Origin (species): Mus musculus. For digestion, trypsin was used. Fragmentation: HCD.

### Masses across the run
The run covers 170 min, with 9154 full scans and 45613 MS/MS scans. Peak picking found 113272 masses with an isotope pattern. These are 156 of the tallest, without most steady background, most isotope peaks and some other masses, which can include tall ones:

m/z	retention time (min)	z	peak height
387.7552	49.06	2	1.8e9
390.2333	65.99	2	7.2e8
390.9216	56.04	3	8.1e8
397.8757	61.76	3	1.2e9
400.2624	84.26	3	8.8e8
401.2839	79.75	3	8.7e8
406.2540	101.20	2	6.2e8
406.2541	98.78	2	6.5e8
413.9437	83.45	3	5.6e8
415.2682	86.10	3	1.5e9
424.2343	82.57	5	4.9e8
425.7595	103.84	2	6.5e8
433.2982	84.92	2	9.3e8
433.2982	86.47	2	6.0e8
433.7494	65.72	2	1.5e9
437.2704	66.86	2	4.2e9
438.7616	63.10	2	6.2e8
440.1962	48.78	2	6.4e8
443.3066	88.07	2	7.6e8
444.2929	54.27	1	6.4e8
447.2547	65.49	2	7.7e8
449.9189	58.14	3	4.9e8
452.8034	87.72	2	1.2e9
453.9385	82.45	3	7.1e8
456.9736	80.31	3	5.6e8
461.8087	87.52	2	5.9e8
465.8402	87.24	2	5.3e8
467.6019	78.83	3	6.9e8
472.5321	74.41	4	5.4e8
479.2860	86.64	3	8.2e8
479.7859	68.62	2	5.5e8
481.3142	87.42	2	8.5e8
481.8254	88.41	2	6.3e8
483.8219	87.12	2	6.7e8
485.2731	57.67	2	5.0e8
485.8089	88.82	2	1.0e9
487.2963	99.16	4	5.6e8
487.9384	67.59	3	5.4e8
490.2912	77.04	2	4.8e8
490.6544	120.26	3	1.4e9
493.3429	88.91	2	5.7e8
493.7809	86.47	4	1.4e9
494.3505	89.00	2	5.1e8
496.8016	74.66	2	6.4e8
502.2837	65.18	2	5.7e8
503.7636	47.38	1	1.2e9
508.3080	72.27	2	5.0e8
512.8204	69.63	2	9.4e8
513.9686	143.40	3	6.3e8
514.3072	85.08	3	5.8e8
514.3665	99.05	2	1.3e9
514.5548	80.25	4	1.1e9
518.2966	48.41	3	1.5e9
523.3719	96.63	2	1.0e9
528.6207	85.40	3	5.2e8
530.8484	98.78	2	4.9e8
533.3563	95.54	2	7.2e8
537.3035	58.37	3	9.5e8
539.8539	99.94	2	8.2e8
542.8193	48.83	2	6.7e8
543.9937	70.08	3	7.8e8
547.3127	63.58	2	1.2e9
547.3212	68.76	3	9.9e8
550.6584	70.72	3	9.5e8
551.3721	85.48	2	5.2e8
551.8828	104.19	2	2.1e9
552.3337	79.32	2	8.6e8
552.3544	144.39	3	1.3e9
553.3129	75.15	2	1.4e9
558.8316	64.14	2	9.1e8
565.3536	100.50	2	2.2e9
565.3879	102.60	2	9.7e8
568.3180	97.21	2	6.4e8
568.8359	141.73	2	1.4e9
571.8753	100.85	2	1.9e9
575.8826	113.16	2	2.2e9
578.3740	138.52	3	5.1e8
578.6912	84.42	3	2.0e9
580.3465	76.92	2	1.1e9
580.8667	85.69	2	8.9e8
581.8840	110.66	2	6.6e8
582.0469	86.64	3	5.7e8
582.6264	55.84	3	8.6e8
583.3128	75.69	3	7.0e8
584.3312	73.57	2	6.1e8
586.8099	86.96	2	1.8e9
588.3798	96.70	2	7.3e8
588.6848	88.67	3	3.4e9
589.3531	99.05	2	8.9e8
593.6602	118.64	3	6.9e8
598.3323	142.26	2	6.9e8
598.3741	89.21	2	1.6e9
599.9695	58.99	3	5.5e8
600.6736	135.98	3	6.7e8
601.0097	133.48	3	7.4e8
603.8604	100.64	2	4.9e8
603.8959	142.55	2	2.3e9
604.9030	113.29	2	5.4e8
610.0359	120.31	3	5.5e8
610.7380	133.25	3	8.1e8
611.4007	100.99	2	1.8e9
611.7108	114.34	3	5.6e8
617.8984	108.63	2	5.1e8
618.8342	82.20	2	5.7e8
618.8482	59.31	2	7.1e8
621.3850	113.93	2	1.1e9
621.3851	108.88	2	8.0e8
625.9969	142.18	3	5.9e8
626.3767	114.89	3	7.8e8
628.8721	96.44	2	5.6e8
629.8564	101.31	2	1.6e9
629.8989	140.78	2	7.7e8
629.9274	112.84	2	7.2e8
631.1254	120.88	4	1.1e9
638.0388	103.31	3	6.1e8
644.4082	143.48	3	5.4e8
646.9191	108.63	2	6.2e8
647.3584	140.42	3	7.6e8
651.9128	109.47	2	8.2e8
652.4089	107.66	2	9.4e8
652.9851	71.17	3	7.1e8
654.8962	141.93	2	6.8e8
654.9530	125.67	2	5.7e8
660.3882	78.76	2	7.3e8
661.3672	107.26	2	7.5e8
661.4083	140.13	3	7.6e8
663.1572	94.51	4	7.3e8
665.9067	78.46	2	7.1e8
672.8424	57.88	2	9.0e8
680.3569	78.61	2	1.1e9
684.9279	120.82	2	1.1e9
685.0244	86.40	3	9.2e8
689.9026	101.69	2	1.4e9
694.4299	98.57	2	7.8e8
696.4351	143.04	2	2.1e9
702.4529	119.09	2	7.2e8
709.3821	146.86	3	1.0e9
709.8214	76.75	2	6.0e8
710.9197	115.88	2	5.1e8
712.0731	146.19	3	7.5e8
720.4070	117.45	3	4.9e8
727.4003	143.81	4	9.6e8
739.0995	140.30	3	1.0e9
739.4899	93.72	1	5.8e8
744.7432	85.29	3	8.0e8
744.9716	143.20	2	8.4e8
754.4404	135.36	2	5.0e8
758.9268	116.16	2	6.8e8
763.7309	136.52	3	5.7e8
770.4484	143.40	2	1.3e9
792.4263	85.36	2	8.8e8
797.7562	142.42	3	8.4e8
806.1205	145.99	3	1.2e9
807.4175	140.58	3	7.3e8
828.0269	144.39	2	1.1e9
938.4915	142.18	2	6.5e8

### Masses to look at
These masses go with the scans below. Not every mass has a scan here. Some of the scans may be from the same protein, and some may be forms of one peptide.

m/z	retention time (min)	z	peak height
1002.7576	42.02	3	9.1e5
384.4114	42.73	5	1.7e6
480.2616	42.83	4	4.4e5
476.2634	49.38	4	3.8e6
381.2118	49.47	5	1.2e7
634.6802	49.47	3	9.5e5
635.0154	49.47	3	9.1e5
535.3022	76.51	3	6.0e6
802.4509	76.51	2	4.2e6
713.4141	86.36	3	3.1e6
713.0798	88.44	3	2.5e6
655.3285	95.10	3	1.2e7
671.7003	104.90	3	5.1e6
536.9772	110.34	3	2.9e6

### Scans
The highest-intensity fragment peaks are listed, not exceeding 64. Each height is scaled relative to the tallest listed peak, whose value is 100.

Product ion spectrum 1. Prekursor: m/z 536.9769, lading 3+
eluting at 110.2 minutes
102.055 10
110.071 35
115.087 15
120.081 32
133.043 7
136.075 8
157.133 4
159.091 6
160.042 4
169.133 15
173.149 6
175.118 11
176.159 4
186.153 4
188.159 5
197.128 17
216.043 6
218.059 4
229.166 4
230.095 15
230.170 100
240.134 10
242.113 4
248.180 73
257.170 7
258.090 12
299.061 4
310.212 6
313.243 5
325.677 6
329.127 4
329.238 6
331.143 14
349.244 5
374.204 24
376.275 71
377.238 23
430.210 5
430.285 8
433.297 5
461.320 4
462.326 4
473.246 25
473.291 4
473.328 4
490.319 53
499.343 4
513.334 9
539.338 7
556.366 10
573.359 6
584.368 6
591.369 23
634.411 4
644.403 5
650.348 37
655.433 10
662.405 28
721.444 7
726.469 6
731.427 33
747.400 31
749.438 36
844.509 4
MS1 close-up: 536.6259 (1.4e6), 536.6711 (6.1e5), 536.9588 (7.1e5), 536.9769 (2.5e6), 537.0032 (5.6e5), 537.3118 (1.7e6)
Top hit: (+229.16)-FITASLPC(+57.02)NK(+229.16)
Reliability: 99%
Next best: none close
Protein: Receptor-type tyrosine-protein phosphatase S (Ptprs, B0V2N1)
Identified fragments:
whole tag 230.17
y1+ 376.28
b2+ 490.32
y3+ 650.35
b5+ 749.44
b5-H2O+ 731.43
immonium F 120.08
y4+ 747.40
b4+ 662.41
y4++ 374.20
b3+ 591.37
b1+ 377.24
PC(+57.02)-CO internal 230.10
PC(+57.02) internal 258.09
a5+ 721.44
immonium C(cam) 133.04
y3++ 325.68
b3-H2O+ 573.36
a1+ 349.24
a4+ 634.41
a2+ 462.33
b6-H2O+ 844.51
y2-NH3+ 473.29

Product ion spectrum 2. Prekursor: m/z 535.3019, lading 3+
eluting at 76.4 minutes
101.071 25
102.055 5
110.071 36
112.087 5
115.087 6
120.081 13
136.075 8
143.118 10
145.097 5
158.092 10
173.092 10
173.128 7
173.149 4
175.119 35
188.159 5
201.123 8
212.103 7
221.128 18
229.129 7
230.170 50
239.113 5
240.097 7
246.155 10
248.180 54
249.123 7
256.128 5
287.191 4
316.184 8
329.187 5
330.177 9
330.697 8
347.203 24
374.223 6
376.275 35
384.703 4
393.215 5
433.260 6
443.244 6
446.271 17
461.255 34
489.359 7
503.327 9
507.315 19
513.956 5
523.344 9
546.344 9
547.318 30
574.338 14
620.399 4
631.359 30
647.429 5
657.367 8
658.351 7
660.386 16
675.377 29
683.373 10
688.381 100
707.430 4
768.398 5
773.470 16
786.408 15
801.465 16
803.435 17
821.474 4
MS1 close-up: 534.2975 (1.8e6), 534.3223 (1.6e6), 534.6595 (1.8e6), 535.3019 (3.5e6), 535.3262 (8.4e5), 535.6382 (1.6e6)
Top hit: (+229.16)-GSSLGGLQQTVTAR
Reliability: 99%
Next best: none close
Protein: Receptor-type tyrosine-protein phosphatase S (Ptprs, B0V2N1)
Identified fragments:
b6+ 688.38
whole tag 230.17
y1+ 175.12
b3+ 461.26
b5+ 631.36
y5+ 547.32
y6+ 675.38
immonium Q 101.07
y3+ 347.20
y7+ 803.44
y4+ 446.27
a6+ 660.39
a7+ 773.47
b7+ 801.47
y7-NH3+ 786.41
b4+ 574.34
TA internal 173.09
y1-NH3+ 158.09
y2+ 246.16
a4+ 546.34
y3-NH3+ 330.18
SL internal 201.12
y6-H2O+ 657.37
y6-NH3+ 658.35
SL-CO internal 173.13
y2-NH3+ 229.13
b2+ 374.22
a3+ 433.26
b3-H2O+ 443.24
y7-H2O++ 393.22
TA-CO internal 145.10
immonium R-NH3 112.09
b1+ 287.19

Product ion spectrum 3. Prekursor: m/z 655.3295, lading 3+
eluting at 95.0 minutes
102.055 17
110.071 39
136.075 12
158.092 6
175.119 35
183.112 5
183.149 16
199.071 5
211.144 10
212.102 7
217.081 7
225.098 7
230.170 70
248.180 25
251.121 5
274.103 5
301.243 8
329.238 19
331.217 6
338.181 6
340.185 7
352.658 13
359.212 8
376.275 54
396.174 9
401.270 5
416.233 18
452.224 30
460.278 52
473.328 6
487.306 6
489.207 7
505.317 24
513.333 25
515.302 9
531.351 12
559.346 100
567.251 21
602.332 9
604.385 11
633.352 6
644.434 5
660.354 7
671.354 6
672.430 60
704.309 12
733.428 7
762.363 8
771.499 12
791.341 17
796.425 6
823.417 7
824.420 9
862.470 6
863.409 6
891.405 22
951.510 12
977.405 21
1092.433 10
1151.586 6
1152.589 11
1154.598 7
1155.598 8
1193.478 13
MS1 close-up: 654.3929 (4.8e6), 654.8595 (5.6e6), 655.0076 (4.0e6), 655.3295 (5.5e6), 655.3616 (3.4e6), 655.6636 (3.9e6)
Top hit: (+229.16)-VMVIVTDGESHDNYR
Reliability: 99%
Next best: none close
Protein: Integrin alpha-1 (Itga1, Q3V3R4)
Identified fragments:
b3+ 559.35
whole tag 230.17
b4+ 672.43
b2+ 460.28
immonium H 110.07
y1+ 175.12
y3+ 452.22
y4+ 567.25
y8+ 977.41
b1+ 329.24
immonium E 102.06
y6+ 791.34
y5++ 352.66
y10+ 1193.48
a3+ 531.35
y5+ 704.31
immonium Y 136.08
b5+ 771.50
y9+ 1092.43
y6++ 396.17
a1+ 301.24
y8++ 489.21
TD internal 217.08
SH internal 225.10
y1-NH3+ 158.09
y2+ 338.18
TDG internal 274.10
TD-H2O internal 199.07
a4+ 644.43
Probably co-isolated: (+229.16)-ADVSC(+57.02)EPLEEVEK(+229.16), charge 3, m/z 655.01; its peaks: y1+ 376.28, b2+ 416.23, y2+ 505.32, b3+ 515.30, b4+ 602.33, y3+ 604.39, y4+ 733.43, b5+ 762.36, y5+ 862.47, b6+ 891.41

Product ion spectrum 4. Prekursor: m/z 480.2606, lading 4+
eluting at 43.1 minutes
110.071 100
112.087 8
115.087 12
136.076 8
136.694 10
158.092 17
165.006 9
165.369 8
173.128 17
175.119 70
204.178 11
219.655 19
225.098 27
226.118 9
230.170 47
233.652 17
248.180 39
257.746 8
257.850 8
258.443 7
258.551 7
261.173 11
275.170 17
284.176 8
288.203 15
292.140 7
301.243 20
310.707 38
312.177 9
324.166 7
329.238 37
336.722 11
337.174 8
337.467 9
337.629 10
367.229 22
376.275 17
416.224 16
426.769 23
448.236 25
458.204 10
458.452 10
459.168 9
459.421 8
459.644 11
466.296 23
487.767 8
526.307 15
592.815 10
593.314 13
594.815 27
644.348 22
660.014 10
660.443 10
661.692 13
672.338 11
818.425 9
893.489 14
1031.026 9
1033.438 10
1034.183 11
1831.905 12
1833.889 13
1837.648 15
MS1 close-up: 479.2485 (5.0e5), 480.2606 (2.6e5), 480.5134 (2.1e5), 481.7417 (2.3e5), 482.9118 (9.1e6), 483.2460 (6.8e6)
Top hit: (+229.16)-VHTVVDRPQPM(+15.99)THR
Reliability: 90%
Next best: none close
Protein: BAG family molecular chaperone regulator 3 (Bag3, Q9JLV1)
Identified fragments:
immonium H 110.07
y1+ 175.12
whole tag 230.17
b1+ 329.24
b2+ 466.30
a1+ 301.24
y1-NH3+ 158.09
b3-H2O++ 275.17
b2++ 233.65
y5-CH4SO+ 593.31
y2+ 312.18
y7-CH4SO+ 818.43
b3++ 284.18
immonium R-NH3 112.09

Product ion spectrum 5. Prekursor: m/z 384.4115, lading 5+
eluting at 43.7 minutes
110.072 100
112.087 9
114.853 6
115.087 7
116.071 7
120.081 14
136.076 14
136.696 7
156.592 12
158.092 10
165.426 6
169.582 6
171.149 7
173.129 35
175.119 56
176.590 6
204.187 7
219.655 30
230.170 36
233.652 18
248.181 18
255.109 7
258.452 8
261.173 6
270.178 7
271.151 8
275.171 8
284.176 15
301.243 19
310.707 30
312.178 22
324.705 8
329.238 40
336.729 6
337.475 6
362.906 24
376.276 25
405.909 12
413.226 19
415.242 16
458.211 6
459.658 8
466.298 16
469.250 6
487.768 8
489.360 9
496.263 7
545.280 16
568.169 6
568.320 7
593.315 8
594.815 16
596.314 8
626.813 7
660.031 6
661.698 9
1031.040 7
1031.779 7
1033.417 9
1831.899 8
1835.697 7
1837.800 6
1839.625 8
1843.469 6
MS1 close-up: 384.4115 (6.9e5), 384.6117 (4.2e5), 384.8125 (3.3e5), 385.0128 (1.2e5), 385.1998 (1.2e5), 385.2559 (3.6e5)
Same neutral mass as scan 4, at another charge. The peaks in common include scan 4's b1+, b2+, b2++, b3++, y1+ and y2+.
Top hit: (+229.16)-VHTVVDRPQPM(+15.99)THR
Reliability: 99%
Next best: none close
Protein: BAG family molecular chaperone regulator 3 (Bag3, Q9JLV1)
Identified fragments:
immonium H 110.07
y1+ 175.12
b1+ 329.24
whole tag 230.17
y2+ 312.18
a1+ 301.24
y3+ 413.23
b2++ 233.65
y10-CH4SO++ 594.82
b2+ 466.30
b3++ 284.18
y2++ 156.59
y1-NH3+ 158.09
immonium R-NH3 112.09
b3-H2O++ 275.17
b4-H2O++ 324.71
y5-CH4SO+ 593.32
y4-CH4SO+ 496.26
y10++ 626.81

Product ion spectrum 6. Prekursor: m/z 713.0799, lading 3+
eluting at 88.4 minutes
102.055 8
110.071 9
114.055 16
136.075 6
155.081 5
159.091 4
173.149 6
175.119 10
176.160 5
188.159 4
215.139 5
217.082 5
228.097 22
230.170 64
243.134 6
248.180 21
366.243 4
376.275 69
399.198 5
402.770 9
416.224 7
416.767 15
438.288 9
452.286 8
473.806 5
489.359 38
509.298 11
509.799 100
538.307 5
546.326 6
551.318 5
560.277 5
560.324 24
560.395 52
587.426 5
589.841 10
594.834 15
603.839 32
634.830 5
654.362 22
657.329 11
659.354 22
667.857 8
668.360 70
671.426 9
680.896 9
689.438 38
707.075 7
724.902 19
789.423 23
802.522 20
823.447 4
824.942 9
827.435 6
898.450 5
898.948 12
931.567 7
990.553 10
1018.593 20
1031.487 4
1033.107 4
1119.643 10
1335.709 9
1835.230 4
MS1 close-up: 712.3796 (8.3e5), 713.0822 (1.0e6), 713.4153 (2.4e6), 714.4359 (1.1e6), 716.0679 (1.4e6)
Top hit: (+229.16)-K(+229.16)GSTADTSELEALK(+229.16)
Reliability: 99%
Next best: none close
Protein: Isoform 5 of Formin-1 (Fmn1, Q05860-5)
Identified fragments:
b6++ 509.80
b9++ 668.36
y1+ 376.28
whole tag 230.17
y3+ 560.40
y2+ 489.36
y4+ 689.44
b8++ 603.84
b7++ 560.32
b11++ 789.42
b9-H2O++ 659.35
y5+ 802.52
b6+ 1018.59
b10++ 724.90
b4++ 416.77
b8-H2O++ 594.83
b7+ 1119.64
b12++ 824.94
b9+ 1335.71
y4-H2O+ 671.43
immonium E 102.06
b5++ 452.29
y6+ 931.57
parent-H2O+++ 707.08
EL internal 243.13
DT internal 217.08
b1+ 587.43
EL-CO internal 215.14
b7-H2O++ 551.32
b3++ 366.24

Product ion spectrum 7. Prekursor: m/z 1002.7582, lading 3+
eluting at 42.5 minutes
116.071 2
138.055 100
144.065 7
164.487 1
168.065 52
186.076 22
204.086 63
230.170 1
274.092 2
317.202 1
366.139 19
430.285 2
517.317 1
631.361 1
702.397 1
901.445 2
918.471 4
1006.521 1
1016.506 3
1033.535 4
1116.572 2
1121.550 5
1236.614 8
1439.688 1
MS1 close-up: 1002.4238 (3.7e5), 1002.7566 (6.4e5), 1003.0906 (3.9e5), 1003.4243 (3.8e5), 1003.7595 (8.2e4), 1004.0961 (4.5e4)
Top hit: (+229.16)-SISNATDP, glycosylated (about 1972 Da of glycan, composition uncertain), taking the precursor as the M+1 isotope peak
Reliability: 90%
Next best: none close
Protein: Metalloproteinase inhibitor 3 (Timp3, P39876)
Identified fragments:
HexNAc fragment oxonium 138.06
HexNAc oxonium 204.09
HexNAc-2H2O oxonium 168.07
HexNAc-H2O oxonium 186.08
HexHexNAc oxonium 366.14
Y1+ 1236.61
HexNAc fragment oxonium 144.07
Y0+ 1033.54
b7+ 918.47
b7-NH3+ 901.45
y1+ 116.07
b2+ 430.29
b1+ 317.20
b3+ 517.32
Y2+ 1439.69
b5+ 702.40
b4+ 631.36
whole tag 230.17

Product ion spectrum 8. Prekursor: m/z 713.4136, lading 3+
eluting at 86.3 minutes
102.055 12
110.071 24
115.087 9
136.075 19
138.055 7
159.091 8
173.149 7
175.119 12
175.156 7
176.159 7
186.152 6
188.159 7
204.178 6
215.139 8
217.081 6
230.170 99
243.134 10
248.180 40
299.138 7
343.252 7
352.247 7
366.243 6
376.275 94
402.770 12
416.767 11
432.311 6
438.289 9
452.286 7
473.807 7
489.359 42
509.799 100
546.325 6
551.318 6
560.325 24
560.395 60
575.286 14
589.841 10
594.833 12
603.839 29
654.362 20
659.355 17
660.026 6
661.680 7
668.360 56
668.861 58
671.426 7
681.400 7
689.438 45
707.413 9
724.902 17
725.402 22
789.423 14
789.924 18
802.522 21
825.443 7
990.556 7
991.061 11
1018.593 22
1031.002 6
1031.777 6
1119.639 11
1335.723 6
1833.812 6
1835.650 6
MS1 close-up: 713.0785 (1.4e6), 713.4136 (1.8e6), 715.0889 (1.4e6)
Top hit: (+229.16)-K(+229.16)GSTADTSELEALK(+229.16) picked at isotope +1
Reliability: 99%
Next best: none close
Protein: Isoform 5 of Formin-1 (Fmn1, Q05860-5)
Identified fragments:
b6++ 509.80
whole tag 230.17
y1+ 376.28
y3+ 560.40
b9++ iso1 668.86
b9++ 668.36
y4+ 689.44
y2+ 489.36
b8++ 603.84
b7++ 560.33
b10++ iso1 725.40
b6+ 1018.59
y5+ 802.52
b11++ iso1 789.92
b10++ 724.90
b9-H2O++ 659.36
b11++ 789.42
immonium E 102.06
b8-H2O++ 594.83
b7+ 1119.64
b4++ 416.77
EL internal 243.13
EL-CO internal 215.14
b5++ 452.29
y4-H2O+ 671.43
DT internal 217.08
b7-H2O++ 551.32
b9+ 1335.72
b3++ 366.24

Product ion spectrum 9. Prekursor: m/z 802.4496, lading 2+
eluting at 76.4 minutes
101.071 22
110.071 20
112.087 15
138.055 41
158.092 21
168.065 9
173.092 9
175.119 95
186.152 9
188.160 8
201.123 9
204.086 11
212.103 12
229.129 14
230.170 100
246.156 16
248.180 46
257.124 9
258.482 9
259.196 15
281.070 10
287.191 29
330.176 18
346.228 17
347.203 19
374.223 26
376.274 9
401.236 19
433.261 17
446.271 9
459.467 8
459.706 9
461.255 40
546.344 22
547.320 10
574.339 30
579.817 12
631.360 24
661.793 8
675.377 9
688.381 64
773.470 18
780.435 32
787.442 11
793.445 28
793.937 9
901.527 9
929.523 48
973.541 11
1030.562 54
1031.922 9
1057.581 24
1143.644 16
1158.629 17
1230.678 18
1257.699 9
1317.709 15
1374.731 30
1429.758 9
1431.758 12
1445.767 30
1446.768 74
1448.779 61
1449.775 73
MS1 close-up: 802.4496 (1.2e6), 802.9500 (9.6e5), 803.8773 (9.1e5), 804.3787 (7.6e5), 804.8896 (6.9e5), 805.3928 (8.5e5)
Same neutral mass as scan 2, in a different charge state and at about the same time. Recurring here: that scan's b5+, b6+, y1+, y2+, y3+, y4+, y5+ and y6+.
Top hit: (+229.16)-GSSLGGLQQTVTAR
Reliability: 99%
Next best: none close
Protein: Receptor-type tyrosine-protein phosphatase S (Ptprs, B0V2N1)
Identified fragments:
whole tag 230.17
y1+ 175.12
b6+ 688.38
y10+ 1030.56
b8+ 929.52
b3+ 461.26
b4+ 574.34
b1+ 287.19
parent-H2O++ 793.45
b2+ 374.22
b5+ 631.36
b9+ 1057.58
immonium Q 101.07
a4+ 546.34
y1-NH3+ 158.09
y3+ 347.20
y12+ 1230.68
y3-NH3+ 330.18
a2+ 346.23
a3+ 433.26
b10+ 1158.63
y2+ 246.16
y11+ 1143.64
immonium R-NH3 112.09
a1+ 259.20
y13+ 1317.71
y2-NH3+ 229.13
y9+ 973.54
y5+ 547.32
TA internal 173.09
QQ internal 257.12
y4+ 446.27
b11+ 1257.70
a8+ 901.53
SL internal 201.12
y6+ 675.38
parent-NH3++ 793.94

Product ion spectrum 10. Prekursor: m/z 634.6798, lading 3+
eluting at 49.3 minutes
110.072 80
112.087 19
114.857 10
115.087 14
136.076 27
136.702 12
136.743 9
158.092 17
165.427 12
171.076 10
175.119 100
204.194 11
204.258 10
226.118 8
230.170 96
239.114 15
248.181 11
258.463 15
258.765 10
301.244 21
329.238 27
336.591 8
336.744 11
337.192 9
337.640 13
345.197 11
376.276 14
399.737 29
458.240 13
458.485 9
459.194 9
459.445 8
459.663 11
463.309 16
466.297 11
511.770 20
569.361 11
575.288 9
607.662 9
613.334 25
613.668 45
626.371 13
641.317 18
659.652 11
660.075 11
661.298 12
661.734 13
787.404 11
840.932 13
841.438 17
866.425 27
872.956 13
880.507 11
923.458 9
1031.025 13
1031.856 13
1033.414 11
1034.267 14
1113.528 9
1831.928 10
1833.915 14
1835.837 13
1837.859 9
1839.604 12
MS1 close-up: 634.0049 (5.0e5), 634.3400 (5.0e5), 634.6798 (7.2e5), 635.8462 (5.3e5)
Compared with scan 4, the neutral mass is about 16.00 Da lighter. Shared peaks include that scan's b1+, b2+ and y1+.
Top hit: (+229.16)-VHTVVDRPQPMTHR
Reliability: 90%
Next best: none close
Protein: BAG family molecular chaperone regulator 3 (Bag3, Q9JLV1)
Identified fragments:
y1+ 175.12
whole tag 230.17
immonium H 110.07
b1+ 329.24
y7+ 866.43
a1+ 301.24
y8++ 511.77
immonium R-NH3 112.09
y5+ 641.32
y1-NH3+ 158.09
b6+ 880.51
y13++ 787.40
b2+ 466.30

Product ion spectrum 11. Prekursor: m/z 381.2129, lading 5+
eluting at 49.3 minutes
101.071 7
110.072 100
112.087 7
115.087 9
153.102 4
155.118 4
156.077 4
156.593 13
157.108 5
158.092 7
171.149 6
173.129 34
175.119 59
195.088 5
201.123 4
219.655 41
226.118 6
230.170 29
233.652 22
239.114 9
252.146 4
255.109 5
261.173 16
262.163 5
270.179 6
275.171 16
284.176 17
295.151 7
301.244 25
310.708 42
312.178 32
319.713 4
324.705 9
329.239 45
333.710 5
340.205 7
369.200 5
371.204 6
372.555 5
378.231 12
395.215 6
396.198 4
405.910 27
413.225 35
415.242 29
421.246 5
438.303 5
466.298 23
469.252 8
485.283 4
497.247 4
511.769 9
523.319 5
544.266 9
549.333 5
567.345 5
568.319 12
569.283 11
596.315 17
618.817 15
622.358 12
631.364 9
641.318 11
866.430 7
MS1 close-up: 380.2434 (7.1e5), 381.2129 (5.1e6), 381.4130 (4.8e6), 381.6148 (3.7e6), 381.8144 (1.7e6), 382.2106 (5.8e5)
Same neutral mass as scan 10, in a different charge state and at about the same time. Recurring here: that scan's b1+, b2+, y1+, y5+, y7+ and y8++.
Top hit: (+229.16)-VHTVVDRPQPMTHR
Reliability: 99%
Next best: none close
Protein: BAG family molecular chaperone regulator 3 (Bag3, Q9JLV1)
Identified fragments:
immonium H 110.07
y1+ 175.12
b1+ 329.24
y3+ 413.23
TV-CO internal 173.13
y2+ 312.18
whole tag 230.17
a1+ 301.24
b2+ 466.30
b2++ 233.65
b3++ 284.18
b3-H2O++ 275.17
y10++ 618.82
y2++ 156.59
b9-H2O++ 622.36
y9++ 569.28
y5+ 641.32
b9++ 631.36
HT internal 239.11
y4+ 544.27
b4-H2O++ 324.71
y8++ 511.77
immonium R-NH3 112.09
y2-NH3+ 295.15
immonium Q 101.07
y7+ 866.43
y1-NH3+ 158.09
PQ internal 226.12
y3-H2O+ 395.22
VDR internal 371.20
b3+ 567.35
b3-H2O+ 549.33
a2+ 438.30
b4++ 333.71
y1-H2O+ 157.11
b9+++ 421.25
TV internal 201.12
DRPQ internal 497.25
y3-NH3+ 396.20

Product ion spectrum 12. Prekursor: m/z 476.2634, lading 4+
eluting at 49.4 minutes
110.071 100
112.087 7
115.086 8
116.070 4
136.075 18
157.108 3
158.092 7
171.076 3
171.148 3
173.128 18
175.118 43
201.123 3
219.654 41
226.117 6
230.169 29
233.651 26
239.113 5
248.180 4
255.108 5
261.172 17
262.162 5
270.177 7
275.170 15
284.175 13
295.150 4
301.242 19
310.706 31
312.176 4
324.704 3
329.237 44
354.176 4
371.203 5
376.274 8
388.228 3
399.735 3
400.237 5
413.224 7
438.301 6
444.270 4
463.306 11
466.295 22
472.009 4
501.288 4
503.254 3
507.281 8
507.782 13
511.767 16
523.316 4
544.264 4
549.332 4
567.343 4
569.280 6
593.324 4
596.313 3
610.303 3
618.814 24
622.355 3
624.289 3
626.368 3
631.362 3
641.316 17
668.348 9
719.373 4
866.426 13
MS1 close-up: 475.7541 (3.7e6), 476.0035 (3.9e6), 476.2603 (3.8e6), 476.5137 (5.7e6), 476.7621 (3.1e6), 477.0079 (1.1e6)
Same neutral mass as scan 11, in a different charge state and at about the same time. The peaks in common include scan 11's y2+, y3+, y4+, y5+, y7+, y8++, y9++ and y10++.
Top hit: (+229.16)-VHTVVDRPQPMTHR
Reliability: 99%
Next best: none close
Protein: BAG family molecular chaperone regulator 3 (Bag3, Q9JLV1)
Identified fragments:
immonium H 110.07
b1+ 329.24
y1+ 175.12
whole tag 230.17
b2++ 233.65
y10++ 618.81
b2+ 466.30
a1+ 301.24
TV-CO internal 173.13
y5+ 641.32
y8++ 511.77
b3-H2O++ 275.17
y7+ 866.43
b3++ 284.18
y11++ 668.35
y3+ 413.22
immonium R-NH3 112.09
y1-NH3+ 158.09
y9++ 569.28
a2+ 438.30
PQ internal 226.12
VDR internal 371.20
HT internal 239.11
y2+ 312.18
y4+ 544.26
b3-H2O+ 549.33
y2-NH3+ 295.15
parent-NH3++++ 472.01
b3+ 567.34
b4-H2O++ 324.70
TV internal 201.12
b9-H2O++ 622.36
y10-NH3++ 610.30
y8-NH3++ 503.25
y5-NH3+ 624.29
y1-H2O+ 157.11
b9++ 631.36

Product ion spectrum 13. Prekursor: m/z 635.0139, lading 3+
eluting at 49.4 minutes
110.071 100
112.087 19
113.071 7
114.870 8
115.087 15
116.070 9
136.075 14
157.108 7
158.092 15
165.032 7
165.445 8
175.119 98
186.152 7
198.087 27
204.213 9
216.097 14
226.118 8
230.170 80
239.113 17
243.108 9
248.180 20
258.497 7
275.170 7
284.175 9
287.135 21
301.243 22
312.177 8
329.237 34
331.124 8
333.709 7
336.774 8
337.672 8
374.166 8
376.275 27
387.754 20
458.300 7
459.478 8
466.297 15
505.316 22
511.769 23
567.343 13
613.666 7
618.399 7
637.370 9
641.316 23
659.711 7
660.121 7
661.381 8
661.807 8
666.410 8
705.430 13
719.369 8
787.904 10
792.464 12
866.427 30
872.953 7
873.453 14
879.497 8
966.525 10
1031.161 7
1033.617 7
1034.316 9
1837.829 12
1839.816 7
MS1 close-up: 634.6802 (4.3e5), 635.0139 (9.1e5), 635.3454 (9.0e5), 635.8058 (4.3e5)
Top hit: (+229.16)-VHTVVDRPQPMTHR picked at isotope +1
Reliability: 99%
Next best: none close
Protein: BAG family molecular chaperone regulator 3 (Bag3, Q9JLV1)
Identified fragments:
immonium H 110.07
y1+ 175.12
whole tag 230.17
b1+ 329.24
y7+ 866.43
y5+ 641.32
y8++ 511.77
a1+ 301.24
immonium R-NH3 112.09
HT internal 239.11
b2+ 466.30
y1-NH3+ 158.09
b3+ 567.34
b3++ 284.18
y2+ 312.18
b4+ 666.41
PQ internal 226.12
b4++ 333.71
y1-H2O+ 157.11
b3-H2O++ 275.17

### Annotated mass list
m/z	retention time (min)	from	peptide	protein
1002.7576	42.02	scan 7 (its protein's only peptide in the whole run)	(+229.16)-SISNATDP carrying about 1972 Da of N-glycan of unsettled composition, taking the precursor as the M+1 isotope peak	Timp3 (rests on one peptide)
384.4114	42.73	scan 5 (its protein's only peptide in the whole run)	(+229.16)-VHTVVDRPQPM(+15.99)THR	Bag3 (rests on one peptide)
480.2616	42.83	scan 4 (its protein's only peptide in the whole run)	(+229.16)-VHTVVDRPQPM(+15.99)THR	Bag3 (rests on one peptide)
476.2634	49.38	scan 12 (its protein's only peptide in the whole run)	(+229.16)-VHTVVDRPQPMTHR	Bag3 (rests on one peptide)
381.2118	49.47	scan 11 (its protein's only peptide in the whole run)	(+229.16)-VHTVVDRPQPMTHR	Bag3 (rests on one peptide)
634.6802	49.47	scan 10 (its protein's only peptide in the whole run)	(+229.16)-VHTVVDRPQPMTHR	Bag3 (rests on one peptide)
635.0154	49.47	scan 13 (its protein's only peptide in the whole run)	(+229.16)-VHTVVDRPQPMTHR picked at isotope +1	Bag3 (rests on one peptide)
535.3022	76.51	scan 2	(+229.16)-GSSLGGLQQTVTAR	Ptprs
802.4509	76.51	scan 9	(+229.16)-GSSLGGLQQTVTAR	Ptprs
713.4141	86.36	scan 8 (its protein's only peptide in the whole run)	(+229.16)-K(+229.16)GSTADTSELEALK(+229.16) picked at isotope +1	Fmn1 (rests on one peptide)
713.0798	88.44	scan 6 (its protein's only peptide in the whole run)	(+229.16)-K(+229.16)GSTADTSELEALK(+229.16)	Fmn1 (rests on one peptide)
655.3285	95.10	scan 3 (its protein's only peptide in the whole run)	(+229.16)-VMVIVTDGESHDNYR	Itga1 (rests on one peptide)
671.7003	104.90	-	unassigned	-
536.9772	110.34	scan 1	(+229.16)-FITASLPC(+57.02)NK(+229.16)	Ptprs

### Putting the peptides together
- Scans 1, 2 and 9: 2 peptides of Receptor-type tyrosine-protein phosphatase S (Ptprs, B0V2N1). These scans cover residues 1078-1091 and 1656-1665 of its 1907 residues.